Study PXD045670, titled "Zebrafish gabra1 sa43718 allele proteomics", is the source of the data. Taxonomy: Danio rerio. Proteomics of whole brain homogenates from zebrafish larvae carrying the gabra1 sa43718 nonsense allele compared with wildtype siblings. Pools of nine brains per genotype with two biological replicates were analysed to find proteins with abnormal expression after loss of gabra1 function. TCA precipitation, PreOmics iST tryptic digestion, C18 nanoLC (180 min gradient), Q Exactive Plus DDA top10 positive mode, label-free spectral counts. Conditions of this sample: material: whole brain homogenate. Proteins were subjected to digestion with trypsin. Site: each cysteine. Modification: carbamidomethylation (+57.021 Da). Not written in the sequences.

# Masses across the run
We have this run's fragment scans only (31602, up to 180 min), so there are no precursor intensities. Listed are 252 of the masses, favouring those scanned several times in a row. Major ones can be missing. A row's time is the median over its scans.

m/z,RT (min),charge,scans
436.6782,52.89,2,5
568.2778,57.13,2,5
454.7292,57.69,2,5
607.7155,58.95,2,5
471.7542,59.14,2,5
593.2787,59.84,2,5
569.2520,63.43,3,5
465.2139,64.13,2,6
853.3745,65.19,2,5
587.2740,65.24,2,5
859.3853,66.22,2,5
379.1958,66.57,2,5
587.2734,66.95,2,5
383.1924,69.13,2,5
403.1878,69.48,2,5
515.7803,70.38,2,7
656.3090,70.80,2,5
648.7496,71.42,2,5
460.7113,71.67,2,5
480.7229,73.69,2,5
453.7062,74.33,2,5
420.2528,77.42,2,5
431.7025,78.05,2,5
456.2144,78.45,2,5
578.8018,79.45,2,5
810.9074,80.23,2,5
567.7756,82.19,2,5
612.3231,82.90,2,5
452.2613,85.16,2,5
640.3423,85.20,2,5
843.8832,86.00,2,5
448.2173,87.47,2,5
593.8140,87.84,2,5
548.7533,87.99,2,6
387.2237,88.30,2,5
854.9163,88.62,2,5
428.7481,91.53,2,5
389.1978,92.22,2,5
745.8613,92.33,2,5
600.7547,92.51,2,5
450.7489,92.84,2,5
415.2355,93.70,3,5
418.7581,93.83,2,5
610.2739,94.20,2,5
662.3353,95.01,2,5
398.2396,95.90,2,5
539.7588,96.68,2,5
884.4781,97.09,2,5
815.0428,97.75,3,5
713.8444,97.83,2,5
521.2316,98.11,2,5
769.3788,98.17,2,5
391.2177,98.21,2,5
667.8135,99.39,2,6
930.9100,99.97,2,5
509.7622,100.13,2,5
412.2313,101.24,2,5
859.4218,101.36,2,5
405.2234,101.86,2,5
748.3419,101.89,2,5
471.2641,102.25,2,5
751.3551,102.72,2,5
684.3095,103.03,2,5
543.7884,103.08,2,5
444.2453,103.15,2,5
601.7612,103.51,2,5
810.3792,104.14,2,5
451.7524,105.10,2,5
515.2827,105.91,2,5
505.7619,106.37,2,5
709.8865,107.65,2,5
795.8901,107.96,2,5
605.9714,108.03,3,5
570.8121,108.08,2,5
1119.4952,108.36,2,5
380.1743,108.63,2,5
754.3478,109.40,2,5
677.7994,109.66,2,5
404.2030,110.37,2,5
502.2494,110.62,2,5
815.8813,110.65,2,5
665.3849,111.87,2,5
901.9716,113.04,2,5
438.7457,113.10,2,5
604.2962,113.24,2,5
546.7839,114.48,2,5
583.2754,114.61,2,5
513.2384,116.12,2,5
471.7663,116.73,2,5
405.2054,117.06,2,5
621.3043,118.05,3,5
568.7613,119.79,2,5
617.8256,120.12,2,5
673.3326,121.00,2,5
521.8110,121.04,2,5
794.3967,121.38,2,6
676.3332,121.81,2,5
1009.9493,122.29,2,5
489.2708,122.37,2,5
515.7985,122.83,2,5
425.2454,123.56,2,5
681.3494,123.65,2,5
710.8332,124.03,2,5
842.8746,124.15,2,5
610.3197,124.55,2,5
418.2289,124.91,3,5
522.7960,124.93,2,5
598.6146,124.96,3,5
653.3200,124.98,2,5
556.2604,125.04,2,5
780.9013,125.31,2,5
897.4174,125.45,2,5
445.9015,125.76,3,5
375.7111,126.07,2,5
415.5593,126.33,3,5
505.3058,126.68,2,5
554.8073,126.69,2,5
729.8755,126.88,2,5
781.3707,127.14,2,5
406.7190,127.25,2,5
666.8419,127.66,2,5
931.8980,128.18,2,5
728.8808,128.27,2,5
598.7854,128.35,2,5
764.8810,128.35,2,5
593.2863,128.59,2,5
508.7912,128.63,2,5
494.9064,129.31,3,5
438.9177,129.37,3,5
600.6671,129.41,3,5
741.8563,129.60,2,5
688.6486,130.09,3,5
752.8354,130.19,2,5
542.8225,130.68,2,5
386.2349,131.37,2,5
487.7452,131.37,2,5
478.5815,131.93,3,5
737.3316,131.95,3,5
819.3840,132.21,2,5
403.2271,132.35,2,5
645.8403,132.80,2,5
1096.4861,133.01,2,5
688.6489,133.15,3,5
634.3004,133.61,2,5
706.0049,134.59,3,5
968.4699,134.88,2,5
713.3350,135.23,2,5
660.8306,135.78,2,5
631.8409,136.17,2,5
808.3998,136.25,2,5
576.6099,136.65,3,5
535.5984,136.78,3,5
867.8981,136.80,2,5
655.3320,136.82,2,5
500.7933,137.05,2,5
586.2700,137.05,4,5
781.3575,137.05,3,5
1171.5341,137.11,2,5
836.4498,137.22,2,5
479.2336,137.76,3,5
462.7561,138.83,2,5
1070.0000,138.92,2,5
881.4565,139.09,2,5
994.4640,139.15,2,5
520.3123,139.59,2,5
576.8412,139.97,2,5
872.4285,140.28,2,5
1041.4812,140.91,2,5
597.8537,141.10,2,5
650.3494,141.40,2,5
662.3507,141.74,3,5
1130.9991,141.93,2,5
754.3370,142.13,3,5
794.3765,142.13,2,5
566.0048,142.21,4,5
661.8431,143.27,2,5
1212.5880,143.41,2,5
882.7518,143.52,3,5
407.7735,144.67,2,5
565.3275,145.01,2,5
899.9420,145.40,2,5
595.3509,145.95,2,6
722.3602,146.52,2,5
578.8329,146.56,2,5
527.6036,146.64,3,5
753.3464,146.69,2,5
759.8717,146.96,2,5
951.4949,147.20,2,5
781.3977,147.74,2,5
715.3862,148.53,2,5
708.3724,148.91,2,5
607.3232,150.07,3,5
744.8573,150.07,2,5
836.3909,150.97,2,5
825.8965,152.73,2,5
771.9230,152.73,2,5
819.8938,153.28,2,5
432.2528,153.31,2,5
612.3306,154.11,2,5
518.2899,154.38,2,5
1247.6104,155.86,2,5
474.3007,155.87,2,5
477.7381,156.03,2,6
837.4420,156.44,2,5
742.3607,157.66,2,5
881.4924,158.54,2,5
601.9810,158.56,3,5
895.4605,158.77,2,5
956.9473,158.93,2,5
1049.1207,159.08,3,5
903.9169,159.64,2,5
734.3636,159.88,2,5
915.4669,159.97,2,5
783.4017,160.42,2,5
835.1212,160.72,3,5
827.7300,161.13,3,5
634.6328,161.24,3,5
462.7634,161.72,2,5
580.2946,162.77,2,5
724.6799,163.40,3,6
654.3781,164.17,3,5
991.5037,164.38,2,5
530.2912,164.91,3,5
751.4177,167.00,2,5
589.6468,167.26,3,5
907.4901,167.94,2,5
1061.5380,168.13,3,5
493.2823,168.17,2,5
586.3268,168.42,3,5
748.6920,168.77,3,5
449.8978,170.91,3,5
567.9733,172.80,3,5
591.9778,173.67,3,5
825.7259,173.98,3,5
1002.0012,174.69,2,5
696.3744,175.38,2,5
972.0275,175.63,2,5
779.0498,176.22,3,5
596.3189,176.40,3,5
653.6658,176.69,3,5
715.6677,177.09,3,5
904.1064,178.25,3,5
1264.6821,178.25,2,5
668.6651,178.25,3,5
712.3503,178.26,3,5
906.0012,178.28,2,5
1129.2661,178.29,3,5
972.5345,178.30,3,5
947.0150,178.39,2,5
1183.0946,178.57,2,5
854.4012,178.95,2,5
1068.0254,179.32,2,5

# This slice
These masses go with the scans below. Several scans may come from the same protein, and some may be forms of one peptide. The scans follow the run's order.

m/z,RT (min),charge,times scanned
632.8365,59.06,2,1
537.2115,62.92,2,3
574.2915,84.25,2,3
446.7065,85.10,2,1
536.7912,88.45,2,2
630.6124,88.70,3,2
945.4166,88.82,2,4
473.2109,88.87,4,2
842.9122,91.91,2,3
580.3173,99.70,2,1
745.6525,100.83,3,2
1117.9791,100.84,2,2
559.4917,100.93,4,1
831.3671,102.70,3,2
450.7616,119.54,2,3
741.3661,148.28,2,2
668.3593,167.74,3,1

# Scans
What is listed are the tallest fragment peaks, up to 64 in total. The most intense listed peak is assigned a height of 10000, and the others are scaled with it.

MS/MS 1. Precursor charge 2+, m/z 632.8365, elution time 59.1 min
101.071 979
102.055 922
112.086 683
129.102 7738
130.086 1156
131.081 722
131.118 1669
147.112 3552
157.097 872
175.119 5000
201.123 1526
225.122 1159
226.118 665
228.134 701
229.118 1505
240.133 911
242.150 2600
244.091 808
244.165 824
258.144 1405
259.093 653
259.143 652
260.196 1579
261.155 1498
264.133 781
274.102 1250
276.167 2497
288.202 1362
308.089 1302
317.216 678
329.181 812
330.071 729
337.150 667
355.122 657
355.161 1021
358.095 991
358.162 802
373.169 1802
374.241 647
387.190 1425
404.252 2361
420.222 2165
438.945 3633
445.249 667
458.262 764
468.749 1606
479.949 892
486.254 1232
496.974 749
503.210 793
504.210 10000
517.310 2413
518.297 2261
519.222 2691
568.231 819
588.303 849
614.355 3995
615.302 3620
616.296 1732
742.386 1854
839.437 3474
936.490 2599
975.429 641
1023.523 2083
Likeliest peptide: IQSPPPAQNNAK (good, 90%)
From: Splicing factor, proline- and glutamine-rich (sfpq, A0A8M1PEX4)
What each peak is: y1 147.112, y7 742.386, y8 839.437, y8^2 420.222, y9 936.490, y9^2 468.749, y10 1023.523, b2 242.150, b3 329.181, y1-18 129.102, y1-17 130.086, y2-17 201.123, b2-17 225.122, immonium Q 101.071

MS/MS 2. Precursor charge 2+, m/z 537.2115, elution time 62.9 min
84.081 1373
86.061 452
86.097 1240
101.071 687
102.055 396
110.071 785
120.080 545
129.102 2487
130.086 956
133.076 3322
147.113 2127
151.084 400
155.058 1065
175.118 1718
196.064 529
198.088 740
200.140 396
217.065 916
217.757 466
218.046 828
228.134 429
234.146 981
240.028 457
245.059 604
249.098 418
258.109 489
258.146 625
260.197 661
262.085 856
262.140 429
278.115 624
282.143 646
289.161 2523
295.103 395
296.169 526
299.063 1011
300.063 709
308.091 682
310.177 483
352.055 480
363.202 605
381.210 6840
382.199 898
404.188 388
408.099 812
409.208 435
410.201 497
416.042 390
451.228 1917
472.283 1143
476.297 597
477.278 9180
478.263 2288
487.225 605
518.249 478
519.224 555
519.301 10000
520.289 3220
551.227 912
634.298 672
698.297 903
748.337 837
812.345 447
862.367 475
Likeliest peptide: M(ox)NNFM(ox)DNR (good, 90%)
From: Splicing factor, proline- and glutamine-rich (sfpq, A0A8M1PEX4)
What each peak is: y1 175.118, y2 289.161, y3 404.188, y4 551.227, y5 698.297, y6 812.345, b2 262.085, y4-64 487.225, y5-64 634.298, y6-64 748.337, b2-64 198.088, b2-17 245.059, immonium F 120.080

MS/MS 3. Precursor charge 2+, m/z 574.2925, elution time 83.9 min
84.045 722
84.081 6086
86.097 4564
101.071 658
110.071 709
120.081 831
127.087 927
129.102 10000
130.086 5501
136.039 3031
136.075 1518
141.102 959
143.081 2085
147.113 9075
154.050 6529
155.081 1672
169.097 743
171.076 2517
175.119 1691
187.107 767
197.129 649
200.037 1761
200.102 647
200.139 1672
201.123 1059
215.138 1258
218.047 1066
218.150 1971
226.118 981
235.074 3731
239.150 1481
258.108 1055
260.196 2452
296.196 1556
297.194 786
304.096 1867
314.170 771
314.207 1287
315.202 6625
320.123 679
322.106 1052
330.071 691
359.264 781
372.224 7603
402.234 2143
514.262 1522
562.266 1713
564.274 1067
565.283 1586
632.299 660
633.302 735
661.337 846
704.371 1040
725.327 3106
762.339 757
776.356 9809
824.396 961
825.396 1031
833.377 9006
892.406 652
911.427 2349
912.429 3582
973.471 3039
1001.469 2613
Likeliest peptide: VREEFDGPAK (firm, 99%)
From: Splicing factor, proline- and glutamine-rich (sfpq, A0A8M1PEX4)
What each peak is: y1 147.113, y2 218.150, y3 315.202, y4 372.224, y8 892.406, b4 514.262, b6 776.356, b7 833.377, b9 1001.469, y1-18 129.102, y1-17 130.086, y2-18 200.139, y2-17 201.123, y3-18 297.194, b2-17 239.150, a9 973.471, precursor-18^2 565.283, int(GP-28) 127.087, int(PA-28) 141.102, int(GP) 155.081, int(PA) 169.097, int(GPA) 226.118, int(FDG) 320.123, immonium E-18 84.045, immonium K-17 84.081, immonium F 120.081

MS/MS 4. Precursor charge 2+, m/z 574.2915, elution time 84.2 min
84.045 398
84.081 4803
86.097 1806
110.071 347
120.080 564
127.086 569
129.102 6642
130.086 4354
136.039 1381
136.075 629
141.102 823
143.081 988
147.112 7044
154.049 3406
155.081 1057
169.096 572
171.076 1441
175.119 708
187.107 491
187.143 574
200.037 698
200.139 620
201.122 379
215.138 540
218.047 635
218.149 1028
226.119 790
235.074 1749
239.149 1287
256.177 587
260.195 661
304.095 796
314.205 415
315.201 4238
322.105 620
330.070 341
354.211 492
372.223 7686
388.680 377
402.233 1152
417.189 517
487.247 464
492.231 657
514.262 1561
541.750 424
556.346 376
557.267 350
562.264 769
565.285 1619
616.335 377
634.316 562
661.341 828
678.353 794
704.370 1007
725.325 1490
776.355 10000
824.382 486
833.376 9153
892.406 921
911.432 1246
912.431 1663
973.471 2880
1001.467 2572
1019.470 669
The same precursor as scan 3 and at about the same time. Shared peaks include that scan's b6, b7, b9, y1, y2, y3, y4 and y8.
Likeliest peptide: VREEFDGPAK (firm, 99%)
From: Splicing factor, proline- and glutamine-rich (sfpq, A0A8M1PEX4)
What each peak is: y1 147.112, y2 218.149, y3 315.201, y4 372.223, y5 487.247, y6 634.316, y8 892.406, b2 256.177, b4 514.262, b6 776.355, b6^2 388.680, b7 833.376, b7^2 417.189, b9 1001.467, y1-18 129.102, y1-17 130.086, y2-18 200.139, y2-17 201.122, y4-18 354.211, b2-17 239.149, b9-18^2 492.231, a9 973.471, precursor-18^2 565.285, int(GP-28) 127.086, int(PA-28) 141.102, int(GP) 155.081, int(PA) 169.096, int(GPA) 226.119, int(REEF) 562.264, immonium E-18 84.045, immonium K-17 84.081, immonium F 120.080

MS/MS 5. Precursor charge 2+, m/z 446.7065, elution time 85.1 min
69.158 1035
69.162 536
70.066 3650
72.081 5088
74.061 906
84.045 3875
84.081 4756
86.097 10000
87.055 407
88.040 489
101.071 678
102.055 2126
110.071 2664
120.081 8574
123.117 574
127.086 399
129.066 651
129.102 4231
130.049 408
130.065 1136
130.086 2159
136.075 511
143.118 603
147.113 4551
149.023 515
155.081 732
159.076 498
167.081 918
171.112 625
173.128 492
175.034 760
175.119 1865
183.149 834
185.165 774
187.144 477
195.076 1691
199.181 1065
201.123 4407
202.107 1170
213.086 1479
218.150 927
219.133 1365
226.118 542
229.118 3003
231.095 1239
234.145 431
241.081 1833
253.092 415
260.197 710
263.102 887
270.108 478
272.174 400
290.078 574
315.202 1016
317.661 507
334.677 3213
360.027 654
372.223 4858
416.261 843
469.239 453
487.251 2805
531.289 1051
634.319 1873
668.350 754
Compared with scan 4, the neutral mass is about 255.17 Da lighter. The peaks in common include that scan's y1, y2, y3, y4, y5 and y6.
Likeliest peptide: EEFDGPAK (firm, 99%)
From: Splicing factor, proline- and glutamine-rich (sfpq, A0A8M1PEX4)
What each peak is: y1 147.113, y2 218.150, y3 315.202, y4 372.223, y5 487.251, y6 634.319, y6^2 317.661, y1-18 129.102, y1-17 130.086, y2-17 201.123, y5-18 469.239, b2-18 241.081, a1 102.055, a2 231.095, int(GPA) 226.118, int(DGP) 270.108, immonium P 70.066, immonium E-18 84.045, immonium K-17 84.081, immonium D 88.040, immonium F 120.081

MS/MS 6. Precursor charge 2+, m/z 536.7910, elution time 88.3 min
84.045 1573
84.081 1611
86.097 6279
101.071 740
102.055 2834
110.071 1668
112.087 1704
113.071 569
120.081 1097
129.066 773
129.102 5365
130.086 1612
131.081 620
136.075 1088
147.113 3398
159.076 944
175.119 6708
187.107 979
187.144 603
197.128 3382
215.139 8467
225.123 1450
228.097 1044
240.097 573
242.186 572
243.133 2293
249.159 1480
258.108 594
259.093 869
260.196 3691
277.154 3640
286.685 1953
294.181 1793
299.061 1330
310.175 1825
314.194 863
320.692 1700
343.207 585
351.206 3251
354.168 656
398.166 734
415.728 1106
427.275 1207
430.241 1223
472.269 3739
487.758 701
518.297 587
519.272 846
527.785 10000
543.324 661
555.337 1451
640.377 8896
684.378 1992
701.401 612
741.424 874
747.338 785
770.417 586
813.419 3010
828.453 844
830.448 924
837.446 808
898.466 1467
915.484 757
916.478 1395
Likeliest peptide: EIEEQLRR (firm, 99%)
From: Splicing factor, proline- and glutamine-rich (sfpq, A0A8M1PEX4)
What each peak is: y1 175.119, y4^2 286.685, y5 701.401, y5^2 351.206, y6 830.448, y6^2 415.728, y7^2 472.269, b2 243.133, b7 898.466, y2-17 314.194, y3-17 427.275, y4-17 555.337, y5-17 684.378, y6-17 813.419, b2-18 225.123, b3-18 354.168, a1 102.055, a2 215.139, precursor-18^2 527.785, int(EQ-18) 240.097, int(EQ) 258.108, int(EE) 259.093, immonium E-18 84.045, immonium L/I 86.097, immonium Q 101.071, immonium R-17 112.087
Probable co-eluting peptide: GTSSTPLSPAR (2+, m/z 537.28): b2 159.076, y3 343.207, y4 430.241, y5 543.324, y6 640.377, y7 741.424, y8 828.453, y9 915.484

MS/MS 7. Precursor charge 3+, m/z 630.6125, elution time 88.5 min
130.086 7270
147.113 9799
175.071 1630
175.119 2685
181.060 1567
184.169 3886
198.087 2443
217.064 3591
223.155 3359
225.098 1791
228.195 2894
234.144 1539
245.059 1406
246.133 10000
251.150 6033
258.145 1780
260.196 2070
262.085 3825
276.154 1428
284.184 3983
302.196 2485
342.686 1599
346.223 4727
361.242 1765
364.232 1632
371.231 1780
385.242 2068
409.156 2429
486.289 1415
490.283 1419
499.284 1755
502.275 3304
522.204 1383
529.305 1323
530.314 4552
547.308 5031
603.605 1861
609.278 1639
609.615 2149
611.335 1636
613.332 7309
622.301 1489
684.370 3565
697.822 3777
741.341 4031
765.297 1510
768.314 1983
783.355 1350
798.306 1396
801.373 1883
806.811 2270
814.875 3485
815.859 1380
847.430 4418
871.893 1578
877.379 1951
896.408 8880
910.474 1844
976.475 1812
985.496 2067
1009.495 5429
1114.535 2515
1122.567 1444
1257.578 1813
Likeliest peptide: M(ox)NFSHGSHEYHGETIK (firm, 99%)
From: Pyruvate kinase PKM isoform X1 (pkma, A0AC58HSQ6)
What each peak is: y1 147.113, y2 260.196, y3 361.242, y4 490.283, y5 547.308, y6 684.370, y6^2 342.686, y7 847.430, y8 976.475, y11 1257.578, y12^2 697.822, y13^2 741.341, y14^2 814.875, y15^2 871.893, b2 262.085, b3 409.156, b9^2 522.204, b13^2 765.297, y1-17 130.086, y5-18 529.305, b2-64 198.087, b2-17 245.059, b14-18^2 806.811, precursor-64^3 609.278, precursor-64^3 iso1 609.615

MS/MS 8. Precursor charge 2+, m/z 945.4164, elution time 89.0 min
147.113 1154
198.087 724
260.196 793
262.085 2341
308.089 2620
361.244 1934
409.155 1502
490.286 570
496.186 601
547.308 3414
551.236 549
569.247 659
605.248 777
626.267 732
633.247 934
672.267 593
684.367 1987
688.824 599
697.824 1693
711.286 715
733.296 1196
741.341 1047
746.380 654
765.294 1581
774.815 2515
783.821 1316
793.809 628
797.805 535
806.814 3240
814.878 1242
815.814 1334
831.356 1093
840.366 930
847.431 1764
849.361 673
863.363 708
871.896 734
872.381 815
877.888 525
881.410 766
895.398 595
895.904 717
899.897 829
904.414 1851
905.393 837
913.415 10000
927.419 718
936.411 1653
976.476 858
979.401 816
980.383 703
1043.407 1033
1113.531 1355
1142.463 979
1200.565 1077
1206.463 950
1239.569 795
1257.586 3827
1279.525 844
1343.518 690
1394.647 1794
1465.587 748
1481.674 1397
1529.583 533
The same neutral mass as scan 7, at another charge and at about the same time. The peaks in common include scan 7's y6, y7, y8, y11, y12^2, y13^2, y14^2 and y15^2.
Likeliest peptide: M(ox)NFSHGSHEYHGETIK (firm, 99%)
From: Pyruvate kinase PKM isoform X1 (pkma, A0AC58HSQ6)
What each peak is: y1 147.113, y2 260.196, y3 361.244, y4 490.286, y5 547.308, y6 684.367, y7 847.431, y8 976.476, y9 1113.531, y10 1200.565, y11 1257.586, y12 1394.647, y12^2 697.824, y13 1481.674, y13^2 741.341, y14^2 814.878, y15^2 871.896, b2 262.085, b3 409.155, b4 496.186, b5 633.247, b9 1043.407, b10 1206.463, b11 1343.518, b11^2 672.267, b13 1529.583, b13^2 765.294, b14^2 815.814, y11-18 1239.569, y12-18^2 688.824, b2-64 198.087, b5-64 569.247, b6-64 626.267, b9-64 979.401, b10-64 1142.463, b11-64 1279.525, b13-64 1465.587, b14-18^2 806.814, b15-18^2 863.363, a5 605.248, precursor-64^2 913.415, precursor-18^2 936.411

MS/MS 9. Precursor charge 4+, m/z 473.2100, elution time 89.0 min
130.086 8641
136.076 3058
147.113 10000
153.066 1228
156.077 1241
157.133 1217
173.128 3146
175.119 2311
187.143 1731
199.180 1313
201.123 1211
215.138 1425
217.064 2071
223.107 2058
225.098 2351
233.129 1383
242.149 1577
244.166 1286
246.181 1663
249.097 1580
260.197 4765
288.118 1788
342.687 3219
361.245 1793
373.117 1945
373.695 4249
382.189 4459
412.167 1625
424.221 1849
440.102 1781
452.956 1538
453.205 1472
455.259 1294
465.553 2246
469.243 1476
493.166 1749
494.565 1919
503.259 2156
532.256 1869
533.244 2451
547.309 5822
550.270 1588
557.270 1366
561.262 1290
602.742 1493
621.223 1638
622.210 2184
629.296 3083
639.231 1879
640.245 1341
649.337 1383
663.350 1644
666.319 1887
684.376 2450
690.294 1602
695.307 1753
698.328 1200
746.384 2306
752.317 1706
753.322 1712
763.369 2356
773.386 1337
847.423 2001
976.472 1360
The same neutral mass as scan 7, in a different charge state. Shared peaks include scan 7's y1, y2, y3, y5, y6^2, y7 and y8.
Likeliest peptide: M(ox)NFSHGSHEYHGETIK (firm, 99%)
From: Pyruvate kinase PKM isoform X1 (pkma, A0AC58HSQ6)
What each peak is: y1 147.113, y2 260.197, y3 361.245, y5 547.309, y6^2 342.687, y7 847.423, y7^2 424.221, y8 976.472, y9^2 557.270, y11^2 629.296, y12^3 465.553, y13^3 494.565, y1-17 130.086, int(GET) 288.118, immonium Y 136.076

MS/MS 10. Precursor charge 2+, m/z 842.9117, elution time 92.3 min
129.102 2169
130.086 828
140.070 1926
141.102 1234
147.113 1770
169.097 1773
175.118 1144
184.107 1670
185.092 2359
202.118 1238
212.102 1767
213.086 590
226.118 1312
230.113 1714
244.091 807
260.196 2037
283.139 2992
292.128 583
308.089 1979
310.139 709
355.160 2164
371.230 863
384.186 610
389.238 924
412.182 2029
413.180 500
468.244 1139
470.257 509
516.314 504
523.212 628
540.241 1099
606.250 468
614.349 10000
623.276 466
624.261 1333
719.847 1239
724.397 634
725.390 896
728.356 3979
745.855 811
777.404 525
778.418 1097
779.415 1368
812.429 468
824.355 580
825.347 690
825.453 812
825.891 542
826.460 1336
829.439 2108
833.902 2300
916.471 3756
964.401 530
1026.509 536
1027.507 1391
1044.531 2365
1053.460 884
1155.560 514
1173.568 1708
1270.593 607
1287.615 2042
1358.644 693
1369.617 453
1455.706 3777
Likeliest peptide: QTPANEQSSQPQELK (firm, 99%)
From: Splicing factor, proline- and glutamine-rich (sfpq, A0A8M1PEX4)
What each peak is: y1 147.113, y2 260.196, y3 389.238, y5 614.349, y7 829.439, y8 916.471, y9 1044.531, y10 1173.568, y11 1287.615, y12 1358.644, y13 1455.706, y13^2 728.356, b2 230.113, y1-18 129.102, y1-17 130.086, y3-18 371.230, y6-18 724.397, y9-18 1026.509, y9-17 1027.507, y10-18 1155.560, y11-17 1270.593, y13-17^2 719.847, b2-18 212.102, b2-17 213.086, b3-17 310.139, b6-18 623.276, b6-17 624.261, b10-18 1053.460, a2 202.118, precursor-18^2 833.902, int(PA-28) 141.102, int(PA) 169.097, int(QP) 226.118, int(NE) 244.091, int(PAN) 283.139, int(PQE) 355.160, int(TPAN) 384.186, int(PANE) 412.182, int(PQEL) 468.244, int(PANEQ) 540.241

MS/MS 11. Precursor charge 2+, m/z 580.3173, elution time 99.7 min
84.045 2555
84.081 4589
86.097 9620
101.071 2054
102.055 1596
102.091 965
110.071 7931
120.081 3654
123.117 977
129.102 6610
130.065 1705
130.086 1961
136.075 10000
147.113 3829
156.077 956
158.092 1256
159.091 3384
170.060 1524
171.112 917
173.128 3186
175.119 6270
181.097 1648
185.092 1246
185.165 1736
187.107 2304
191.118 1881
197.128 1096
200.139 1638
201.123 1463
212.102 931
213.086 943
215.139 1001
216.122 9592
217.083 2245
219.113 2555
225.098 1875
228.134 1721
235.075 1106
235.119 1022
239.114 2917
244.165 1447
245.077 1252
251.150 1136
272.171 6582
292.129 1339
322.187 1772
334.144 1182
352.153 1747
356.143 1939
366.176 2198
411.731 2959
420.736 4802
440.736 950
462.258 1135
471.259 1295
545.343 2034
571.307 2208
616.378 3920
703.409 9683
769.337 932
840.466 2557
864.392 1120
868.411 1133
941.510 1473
Likeliest peptide: FATHSAALSVR (firm, 99%)
From: Splicing factor, proline- and glutamine-rich (sfpq, A0A8M1PEX4)
What each peak is: y1 175.119, y5 545.343, y6 616.378, y7 703.409, y8 840.466, y8^2 420.736, y9 941.510, y9^2 471.259, b2 219.113, y1-17 158.092, y8-18^2 411.731, y9-18^2 462.258, a2 191.118, precursor-18^2 571.307, immonium L/I 86.097, immonium H 110.071, immonium F 120.081

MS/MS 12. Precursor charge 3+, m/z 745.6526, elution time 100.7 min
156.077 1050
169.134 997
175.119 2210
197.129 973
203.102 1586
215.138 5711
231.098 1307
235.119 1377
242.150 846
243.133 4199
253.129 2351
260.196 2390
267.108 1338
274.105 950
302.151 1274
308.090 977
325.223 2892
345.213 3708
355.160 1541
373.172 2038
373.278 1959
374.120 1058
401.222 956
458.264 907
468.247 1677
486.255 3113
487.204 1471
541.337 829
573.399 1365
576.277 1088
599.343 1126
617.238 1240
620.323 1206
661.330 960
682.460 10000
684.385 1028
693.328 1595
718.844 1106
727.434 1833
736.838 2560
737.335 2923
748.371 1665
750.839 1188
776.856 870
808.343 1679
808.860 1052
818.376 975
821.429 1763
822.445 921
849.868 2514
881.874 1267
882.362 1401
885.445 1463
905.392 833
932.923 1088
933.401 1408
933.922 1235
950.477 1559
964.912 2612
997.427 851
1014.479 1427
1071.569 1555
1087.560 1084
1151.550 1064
Likeliest peptide: LETEM(ox)DDAYHEHQANM(ox)LR (firm, 99%)
From: Splicing factor, proline- and glutamine-rich (sfpq, A0A8M1PEX4)
What each peak is: y1 175.119, y5 620.323, y6 748.371, y7 885.445, y8 1014.479, y9 1151.550, y9^2 576.277, y11^2 693.328, y12^2 750.839, y13^2 808.343, y14^2 881.874, b2 243.133, y5-17^2 302.151, y6-64 684.385, y11-64^2 661.330, y12-64^2 718.844, y14-64^2 849.868, a2 215.138

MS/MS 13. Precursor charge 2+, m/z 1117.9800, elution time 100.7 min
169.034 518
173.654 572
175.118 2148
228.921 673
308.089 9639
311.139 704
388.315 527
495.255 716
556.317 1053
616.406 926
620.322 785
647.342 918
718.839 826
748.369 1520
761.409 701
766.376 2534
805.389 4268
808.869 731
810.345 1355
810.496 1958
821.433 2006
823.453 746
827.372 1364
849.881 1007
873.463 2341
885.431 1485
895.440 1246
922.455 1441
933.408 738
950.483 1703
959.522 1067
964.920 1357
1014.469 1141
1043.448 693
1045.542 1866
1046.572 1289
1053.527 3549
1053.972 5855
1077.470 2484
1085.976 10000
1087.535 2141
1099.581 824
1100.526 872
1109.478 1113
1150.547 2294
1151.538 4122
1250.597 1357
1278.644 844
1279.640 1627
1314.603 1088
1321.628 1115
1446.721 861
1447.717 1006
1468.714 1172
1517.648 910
The same neutral mass as scan 12, in a different charge state and at about the same time. Shared peaks include scan 12's y1, y5, y6, y7, y8 and y9.
Likeliest peptide: LETEM(ox)DDAYHEHQANM(ox)LR (good, 90%)
From: Splicing factor, proline- and glutamine-rich (sfpq, A0A8M1PEX4)
What each peak is: y1 175.118, y5 620.322, y6 748.369, y7 885.431, y8 1014.469, y9 1151.538, y10 1314.603, y5-64 556.317, y7-64 821.433, y9-64 1087.535, y10-64 1250.597, y11-64 1321.628, precursor-64^2 1085.976, precursor-17^2 1109.478

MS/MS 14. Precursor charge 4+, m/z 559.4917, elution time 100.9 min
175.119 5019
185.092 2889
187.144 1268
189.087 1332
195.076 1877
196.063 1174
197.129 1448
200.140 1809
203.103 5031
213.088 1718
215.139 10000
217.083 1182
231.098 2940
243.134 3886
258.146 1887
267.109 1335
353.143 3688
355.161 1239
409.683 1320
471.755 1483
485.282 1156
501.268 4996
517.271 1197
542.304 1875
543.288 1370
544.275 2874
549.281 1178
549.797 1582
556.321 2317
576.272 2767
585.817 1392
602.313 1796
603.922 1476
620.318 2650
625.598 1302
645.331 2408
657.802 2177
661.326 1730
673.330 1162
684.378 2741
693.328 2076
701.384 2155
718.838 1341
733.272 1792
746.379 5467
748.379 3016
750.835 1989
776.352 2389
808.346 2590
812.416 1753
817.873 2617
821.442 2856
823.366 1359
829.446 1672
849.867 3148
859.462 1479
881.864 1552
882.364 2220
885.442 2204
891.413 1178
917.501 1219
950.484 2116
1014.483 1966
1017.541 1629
Same neutral mass as scan 12, in a different charge state and at about the same time. Shared peaks include scan 12's y6, y7, y8, y9^2, y11^2, y12^2, y13^2 and y14^2.
Likeliest peptide: LETEM(ox)DDAYHEHQANM(ox)LR (firm, 99%)
From: Splicing factor, proline- and glutamine-rich (sfpq, A0A8M1PEX4)
What each peak is: y1 175.119, y4 549.281, y5 620.318, y6 748.379, y7 885.442, y8 1014.483, y9^2 576.272, y10^2 657.802, y11^2 693.328, y12^2 750.835, y13^2 808.346, y14^2 881.864, b2 243.134, y4-64 485.282, y5-64 556.321, y6-64 684.378, y7-64 821.442, y8-64 950.484, y9-64^2 544.275, y11-64^2 661.326, y12-64^2 718.838, y13-64^2 776.352, y14-64^2 849.867, a2 215.139, y14^2 iso1 882.364

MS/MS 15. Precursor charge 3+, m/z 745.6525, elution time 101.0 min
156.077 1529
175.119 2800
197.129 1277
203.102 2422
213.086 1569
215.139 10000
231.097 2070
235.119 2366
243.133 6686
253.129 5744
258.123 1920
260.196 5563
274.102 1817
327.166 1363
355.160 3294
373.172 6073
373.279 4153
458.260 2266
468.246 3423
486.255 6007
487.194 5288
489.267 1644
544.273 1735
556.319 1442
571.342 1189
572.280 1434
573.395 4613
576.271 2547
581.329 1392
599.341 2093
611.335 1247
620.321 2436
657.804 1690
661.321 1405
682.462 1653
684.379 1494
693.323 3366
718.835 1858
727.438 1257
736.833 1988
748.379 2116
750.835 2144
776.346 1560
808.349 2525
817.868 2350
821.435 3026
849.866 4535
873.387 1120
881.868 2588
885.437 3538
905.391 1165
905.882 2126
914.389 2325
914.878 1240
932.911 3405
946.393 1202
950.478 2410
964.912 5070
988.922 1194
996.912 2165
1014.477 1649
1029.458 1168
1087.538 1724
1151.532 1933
Same precursor as scan 12 and at about the same time. Recurring here: scan 12's y7, y8, y9, y9^2, y11^2, y12^2, y13^2 and y14^2.
Likeliest peptide: LETEM(ox)DDAYHEHQANM(ox)LR (firm, 99%)
From: Splicing factor, proline- and glutamine-rich (sfpq, A0A8M1PEX4)
What each peak is: y1 175.119, y5 620.321, y6 748.379, y7 885.437, y8 1014.477, y9 1151.532, y9^2 576.271, y10^2 657.804, y11^2 693.323, y12^2 750.835, y13^2 808.349, y14^2 881.868, y15^2 946.393, y16^2 996.912, b2 243.133, y5-64 556.319, y6-64 684.379, y7-64 821.435, y8-64 950.478, y9-64 1087.538, y9-64^2 544.273, y11-64^2 661.321, y12-64^2 718.835, y13-64^2 776.346, y14-64^2 849.866, y15-64^2 914.389, y16-64^2 964.912, a2 215.139, int(DAYH) 487.194

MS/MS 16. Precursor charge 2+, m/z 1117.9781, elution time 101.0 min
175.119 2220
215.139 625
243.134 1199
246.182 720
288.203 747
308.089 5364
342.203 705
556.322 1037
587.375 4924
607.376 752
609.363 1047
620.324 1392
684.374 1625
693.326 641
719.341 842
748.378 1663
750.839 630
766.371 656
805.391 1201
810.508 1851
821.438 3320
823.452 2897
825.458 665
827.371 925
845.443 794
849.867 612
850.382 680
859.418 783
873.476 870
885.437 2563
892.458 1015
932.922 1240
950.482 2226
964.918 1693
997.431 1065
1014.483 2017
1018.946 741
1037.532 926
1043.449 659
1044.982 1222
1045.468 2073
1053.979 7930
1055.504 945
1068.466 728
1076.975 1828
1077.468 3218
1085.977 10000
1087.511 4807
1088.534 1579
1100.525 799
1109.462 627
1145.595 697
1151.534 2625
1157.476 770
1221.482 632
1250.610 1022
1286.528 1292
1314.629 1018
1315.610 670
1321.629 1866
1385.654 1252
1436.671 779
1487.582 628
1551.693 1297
Same precursor as scan 13 and at about the same time. Recurring here: that scan's y1, y5, y6, y7, y8 and y9.
Likeliest peptide: LETEM(ox)DDAYHEHQANM(ox)LR (firm, 99%)
From: Splicing factor, proline- and glutamine-rich (sfpq, A0A8M1PEX4)
What each peak is: y1 175.119, y2 288.203, y5 620.324, y6 748.378, y7 885.437, y8 1014.483, y9 1151.534, y11 1385.654, y11^2 693.326, y12^2 750.839, b2 243.134, b10 1221.482, b12 1487.582, y5-64 556.322, y7-64 821.438, y8-64 950.482, y10-64 1250.610, y12-64 1436.671, y13-64 1551.693, b10-64 1157.476, b11-64 1286.528, a2 215.139, precursor-64^2 1085.977, precursor-17^2 1109.462

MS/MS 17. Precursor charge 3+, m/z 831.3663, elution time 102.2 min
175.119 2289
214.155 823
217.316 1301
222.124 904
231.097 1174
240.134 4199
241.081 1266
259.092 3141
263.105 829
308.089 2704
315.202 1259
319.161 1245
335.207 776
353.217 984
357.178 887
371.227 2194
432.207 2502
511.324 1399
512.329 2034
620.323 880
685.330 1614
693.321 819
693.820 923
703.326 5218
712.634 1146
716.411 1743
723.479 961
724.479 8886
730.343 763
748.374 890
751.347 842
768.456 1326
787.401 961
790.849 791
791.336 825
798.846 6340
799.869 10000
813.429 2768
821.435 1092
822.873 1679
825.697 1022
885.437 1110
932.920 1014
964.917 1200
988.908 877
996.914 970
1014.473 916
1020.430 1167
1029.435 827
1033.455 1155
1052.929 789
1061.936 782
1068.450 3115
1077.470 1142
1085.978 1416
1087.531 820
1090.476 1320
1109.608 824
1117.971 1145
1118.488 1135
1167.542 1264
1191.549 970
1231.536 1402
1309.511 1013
Relative to scan 13, this peptide measures about 257.13 Da heavier. Recurring here: scan 13's y1, y5, y6, y7 and y8.
Likeliest peptide: EKLETEM(ox)DDAYHEHQANM(ox)LR (firm, 99%)
From: Splicing factor, proline- and glutamine-rich (sfpq, A0A8M1PEX4)
What each peak is: y1 175.119, y5 620.323, y6 748.374, y7 885.437, y8 1014.473, y11^2 693.321, y16^2 996.914, y18^2 1117.971, b3 371.227, b17^2 1029.435, y7-64 821.435, y9-64 1087.531, y16-64^2 964.917, y17-17^2 1052.929, y18-64^2 1085.978, b2-18 240.134, b3-18 353.217, b6-17^2 357.178, b17-18^2 1020.430, precursor-17^3 825.697, y11^2 iso1 693.820

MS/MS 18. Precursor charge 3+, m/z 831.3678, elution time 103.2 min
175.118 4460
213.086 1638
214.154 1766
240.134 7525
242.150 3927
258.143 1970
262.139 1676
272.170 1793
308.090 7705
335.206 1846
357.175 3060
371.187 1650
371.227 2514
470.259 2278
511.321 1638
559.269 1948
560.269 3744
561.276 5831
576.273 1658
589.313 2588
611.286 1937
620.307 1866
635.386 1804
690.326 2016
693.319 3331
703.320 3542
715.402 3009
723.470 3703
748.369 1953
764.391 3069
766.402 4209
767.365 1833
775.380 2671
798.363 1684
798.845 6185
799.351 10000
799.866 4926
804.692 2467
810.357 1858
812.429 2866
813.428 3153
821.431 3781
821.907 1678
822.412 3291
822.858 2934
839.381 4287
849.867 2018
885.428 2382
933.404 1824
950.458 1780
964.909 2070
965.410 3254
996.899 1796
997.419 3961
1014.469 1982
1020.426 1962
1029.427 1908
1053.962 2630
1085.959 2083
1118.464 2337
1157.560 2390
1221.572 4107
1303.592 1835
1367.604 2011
Same precursor as scan 17. Recurring here: that scan's b3, b17^2, y1, y6, y7, y8, y11^2 and y16^2.
Likeliest peptide: EKLETEM(ox)DDAYHEHQANM(ox)LR (firm, 99%)
From: Splicing factor, proline- and glutamine-rich (sfpq, A0A8M1PEX4)
What each peak is: y1 175.118, y5 620.307, y6 748.369, y7 885.428, y8 1014.469, y9^2 576.273, y11^2 693.319, y16^2 996.899, b2 258.143, b3 371.227, b17^2 1029.427, y7-64 821.431, y11-18 1367.604, y13-18^2 799.351, y16-64^2 964.909, b2-18 240.134, b6-17^2 357.175, b17-18^2 1020.426, y16-64^2 iso1 965.410

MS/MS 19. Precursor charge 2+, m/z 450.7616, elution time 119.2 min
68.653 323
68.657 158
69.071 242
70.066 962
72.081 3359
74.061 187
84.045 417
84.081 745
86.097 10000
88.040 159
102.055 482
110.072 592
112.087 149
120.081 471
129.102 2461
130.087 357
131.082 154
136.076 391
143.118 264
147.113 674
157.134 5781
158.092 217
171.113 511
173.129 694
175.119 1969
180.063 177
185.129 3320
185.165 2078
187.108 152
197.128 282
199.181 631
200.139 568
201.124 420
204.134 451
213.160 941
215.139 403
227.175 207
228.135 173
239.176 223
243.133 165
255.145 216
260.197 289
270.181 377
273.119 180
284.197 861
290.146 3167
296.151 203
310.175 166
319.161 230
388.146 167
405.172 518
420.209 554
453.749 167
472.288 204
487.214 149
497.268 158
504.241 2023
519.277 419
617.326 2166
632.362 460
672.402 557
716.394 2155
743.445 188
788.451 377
Likeliest peptide: AIVIVDDR (firm, 99%)
From: Splicing factor, proline- and glutamine-rich (sfpq, A0A8M1PEX4)
What each peak is: y1 175.119, y2 290.146, y3 405.172, y4 504.241, y5 617.326, y6 716.394, b2 185.129, b3 284.197, y1-17 158.092, y2-17 273.119, y3-17 388.146, y4-17 487.214, a2 157.134, int(IV-28) 185.165, int(IV) 213.160, immonium V 72.081, immonium L/I 86.097, immonium D 88.040, immonium R-17 112.087
Probable co-eluting peptide: IGVLVTDGK (2+, m/z 451.27): y1 147.113, b2 171.113, y2 204.134, b3 270.181, y3 319.161, y4 420.209, y5 519.277, y6 632.362, y8 788.451

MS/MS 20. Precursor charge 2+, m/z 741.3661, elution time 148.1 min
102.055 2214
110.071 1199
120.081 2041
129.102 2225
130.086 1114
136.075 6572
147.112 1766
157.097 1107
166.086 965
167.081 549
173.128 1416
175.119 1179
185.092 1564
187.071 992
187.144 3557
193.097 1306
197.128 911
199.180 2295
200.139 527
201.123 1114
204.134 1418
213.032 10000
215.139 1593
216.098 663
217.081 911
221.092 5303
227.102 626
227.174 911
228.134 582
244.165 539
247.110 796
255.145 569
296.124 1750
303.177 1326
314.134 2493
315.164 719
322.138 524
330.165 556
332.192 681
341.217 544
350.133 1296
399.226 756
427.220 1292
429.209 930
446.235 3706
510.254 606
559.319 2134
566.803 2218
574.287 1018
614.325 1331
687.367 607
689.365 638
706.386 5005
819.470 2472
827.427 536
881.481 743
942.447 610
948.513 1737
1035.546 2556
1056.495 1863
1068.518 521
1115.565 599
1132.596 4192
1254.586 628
Likeliest peptide: YGEPSEIFINQGK (firm, 99%)
From: Splicing factor, proline- and glutamine-rich (sfpq, A0A8M1PEX4)
What each peak is: y1 147.112, y2 204.134, y3 332.192, y4 446.235, y5 559.319, y6 706.386, y7 819.470, y8 948.513, y9 1035.546, y10 1132.596, y10^2 566.803, b2 221.092, b3 350.133, y1-18 129.102, y1-17 130.086, y3-17 315.164, y4-17 429.209, y6-17 689.365, y10-17 1115.565, a2 193.097, a3 322.138, int(PS-28) 157.097, int(PS-18) 167.081, int(PS) 185.092, int(GE) 187.071, int(IN-28) 200.139, int(SE) 217.081, int(EP) 227.102, int(IN) 228.134, int(EPS-18) 296.124, int(EPS) 314.134, int(SEI) 330.165, int(PSEI) 427.220, int(PSEIF) 574.287, int(PSEIFI) 687.367, immonium E 102.055, immonium F 120.081, immonium Y 136.075

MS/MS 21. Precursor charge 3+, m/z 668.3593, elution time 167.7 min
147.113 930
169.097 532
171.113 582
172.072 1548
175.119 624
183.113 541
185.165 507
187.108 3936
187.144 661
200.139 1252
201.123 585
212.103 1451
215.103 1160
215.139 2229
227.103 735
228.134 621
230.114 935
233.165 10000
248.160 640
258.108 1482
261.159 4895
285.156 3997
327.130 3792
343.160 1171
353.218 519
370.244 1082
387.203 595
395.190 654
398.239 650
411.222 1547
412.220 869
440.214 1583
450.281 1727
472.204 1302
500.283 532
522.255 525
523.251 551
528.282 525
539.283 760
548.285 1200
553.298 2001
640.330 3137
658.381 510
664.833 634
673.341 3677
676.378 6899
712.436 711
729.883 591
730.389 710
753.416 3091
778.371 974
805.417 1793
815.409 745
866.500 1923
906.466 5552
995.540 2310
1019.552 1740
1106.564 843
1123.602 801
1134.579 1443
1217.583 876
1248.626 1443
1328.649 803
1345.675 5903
Likeliest peptide: LFIGNLPNDITEPEFRK (firm, 99%)
From: Splicing factor, proline- and glutamine-rich (sfpq, A0A8M1PEX4)
What each peak is: y1 147.113, y3 450.281, y5 676.378, y6 805.417, y7 906.466, y8 1019.552, y9 1134.579, y10 1248.626, y11 1345.675, y11^2 673.341, y12^2 729.883, y14^2 815.409, b2 261.159, y11-17 1328.649, y11-17^2 664.833, b5-17 528.282, a2 233.165, int(IG) 171.113, int(GN) 172.072, int(IT-28) 187.144, int(NL-28) 200.139, int(PN) 212.103, int(IT) 215.139, int(EP) 227.103, int(NL) 228.134, int(IGN) 285.156, int(PND) 327.130, int(IGNL) 398.239, int(LPND) 440.214, y12^2 iso1 730.389
Probable co-eluting peptide: DVQELLTQYTK (2+, m/z 669.35): b2 215.103, y2 248.160, b3 343.160, y3 411.222, b4 472.204, y4 539.283, y5 640.330, y6 753.416, y7 866.500, y8 995.540, y9 1123.602

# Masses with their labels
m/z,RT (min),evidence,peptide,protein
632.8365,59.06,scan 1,IQSPPPAQNNAK,sfpq
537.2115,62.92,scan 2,M(ox)NNFM(ox)DNR,sfpq
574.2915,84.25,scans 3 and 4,VREEFDGPAK,sfpq
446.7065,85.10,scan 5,EEFDGPAK,sfpq
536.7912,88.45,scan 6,EIEEQLRR,sfpq
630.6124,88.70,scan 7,M(ox)NFSHGSHEYHGETIK,pkma
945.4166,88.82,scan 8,M(ox)NFSHGSHEYHGETIK,pkma
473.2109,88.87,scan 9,M(ox)NFSHGSHEYHGETIK,pkma
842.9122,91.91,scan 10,QTPANEQSSQPQELK,sfpq
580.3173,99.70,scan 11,FATHSAALSVR,sfpq
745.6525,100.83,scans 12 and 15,LETEM(ox)DDAYHEHQANM(ox)LR,sfpq
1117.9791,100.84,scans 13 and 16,LETEM(ox)DDAYHEHQANM(ox)LR,sfpq
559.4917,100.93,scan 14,LETEM(ox)DDAYHEHQANM(ox)LR,sfpq
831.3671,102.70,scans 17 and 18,EKLETEM(ox)DDAYHEHQANM(ox)LR,sfpq
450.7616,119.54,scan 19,AIVIVDDR,sfpq
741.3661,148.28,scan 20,YGEPSEIFINQGK,sfpq
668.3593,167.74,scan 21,LFIGNLPNDITEPEFRK,sfpq

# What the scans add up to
- Scans 1, 2, 3, 4, 5, 6, 10, 11, 12, 13, 14, 15, 16, 17, 18, 19, 20 and 21: 12 peptides of Splicing factor, proline- and glutamine-rich (sfpq, A0A8M1PEX4). These scans cover residues 141-152, 207-221, 241-257, 262-274, 308-318, 342-349, 459-478, 525-532, 540-547 and 625-634 of its 638 residues.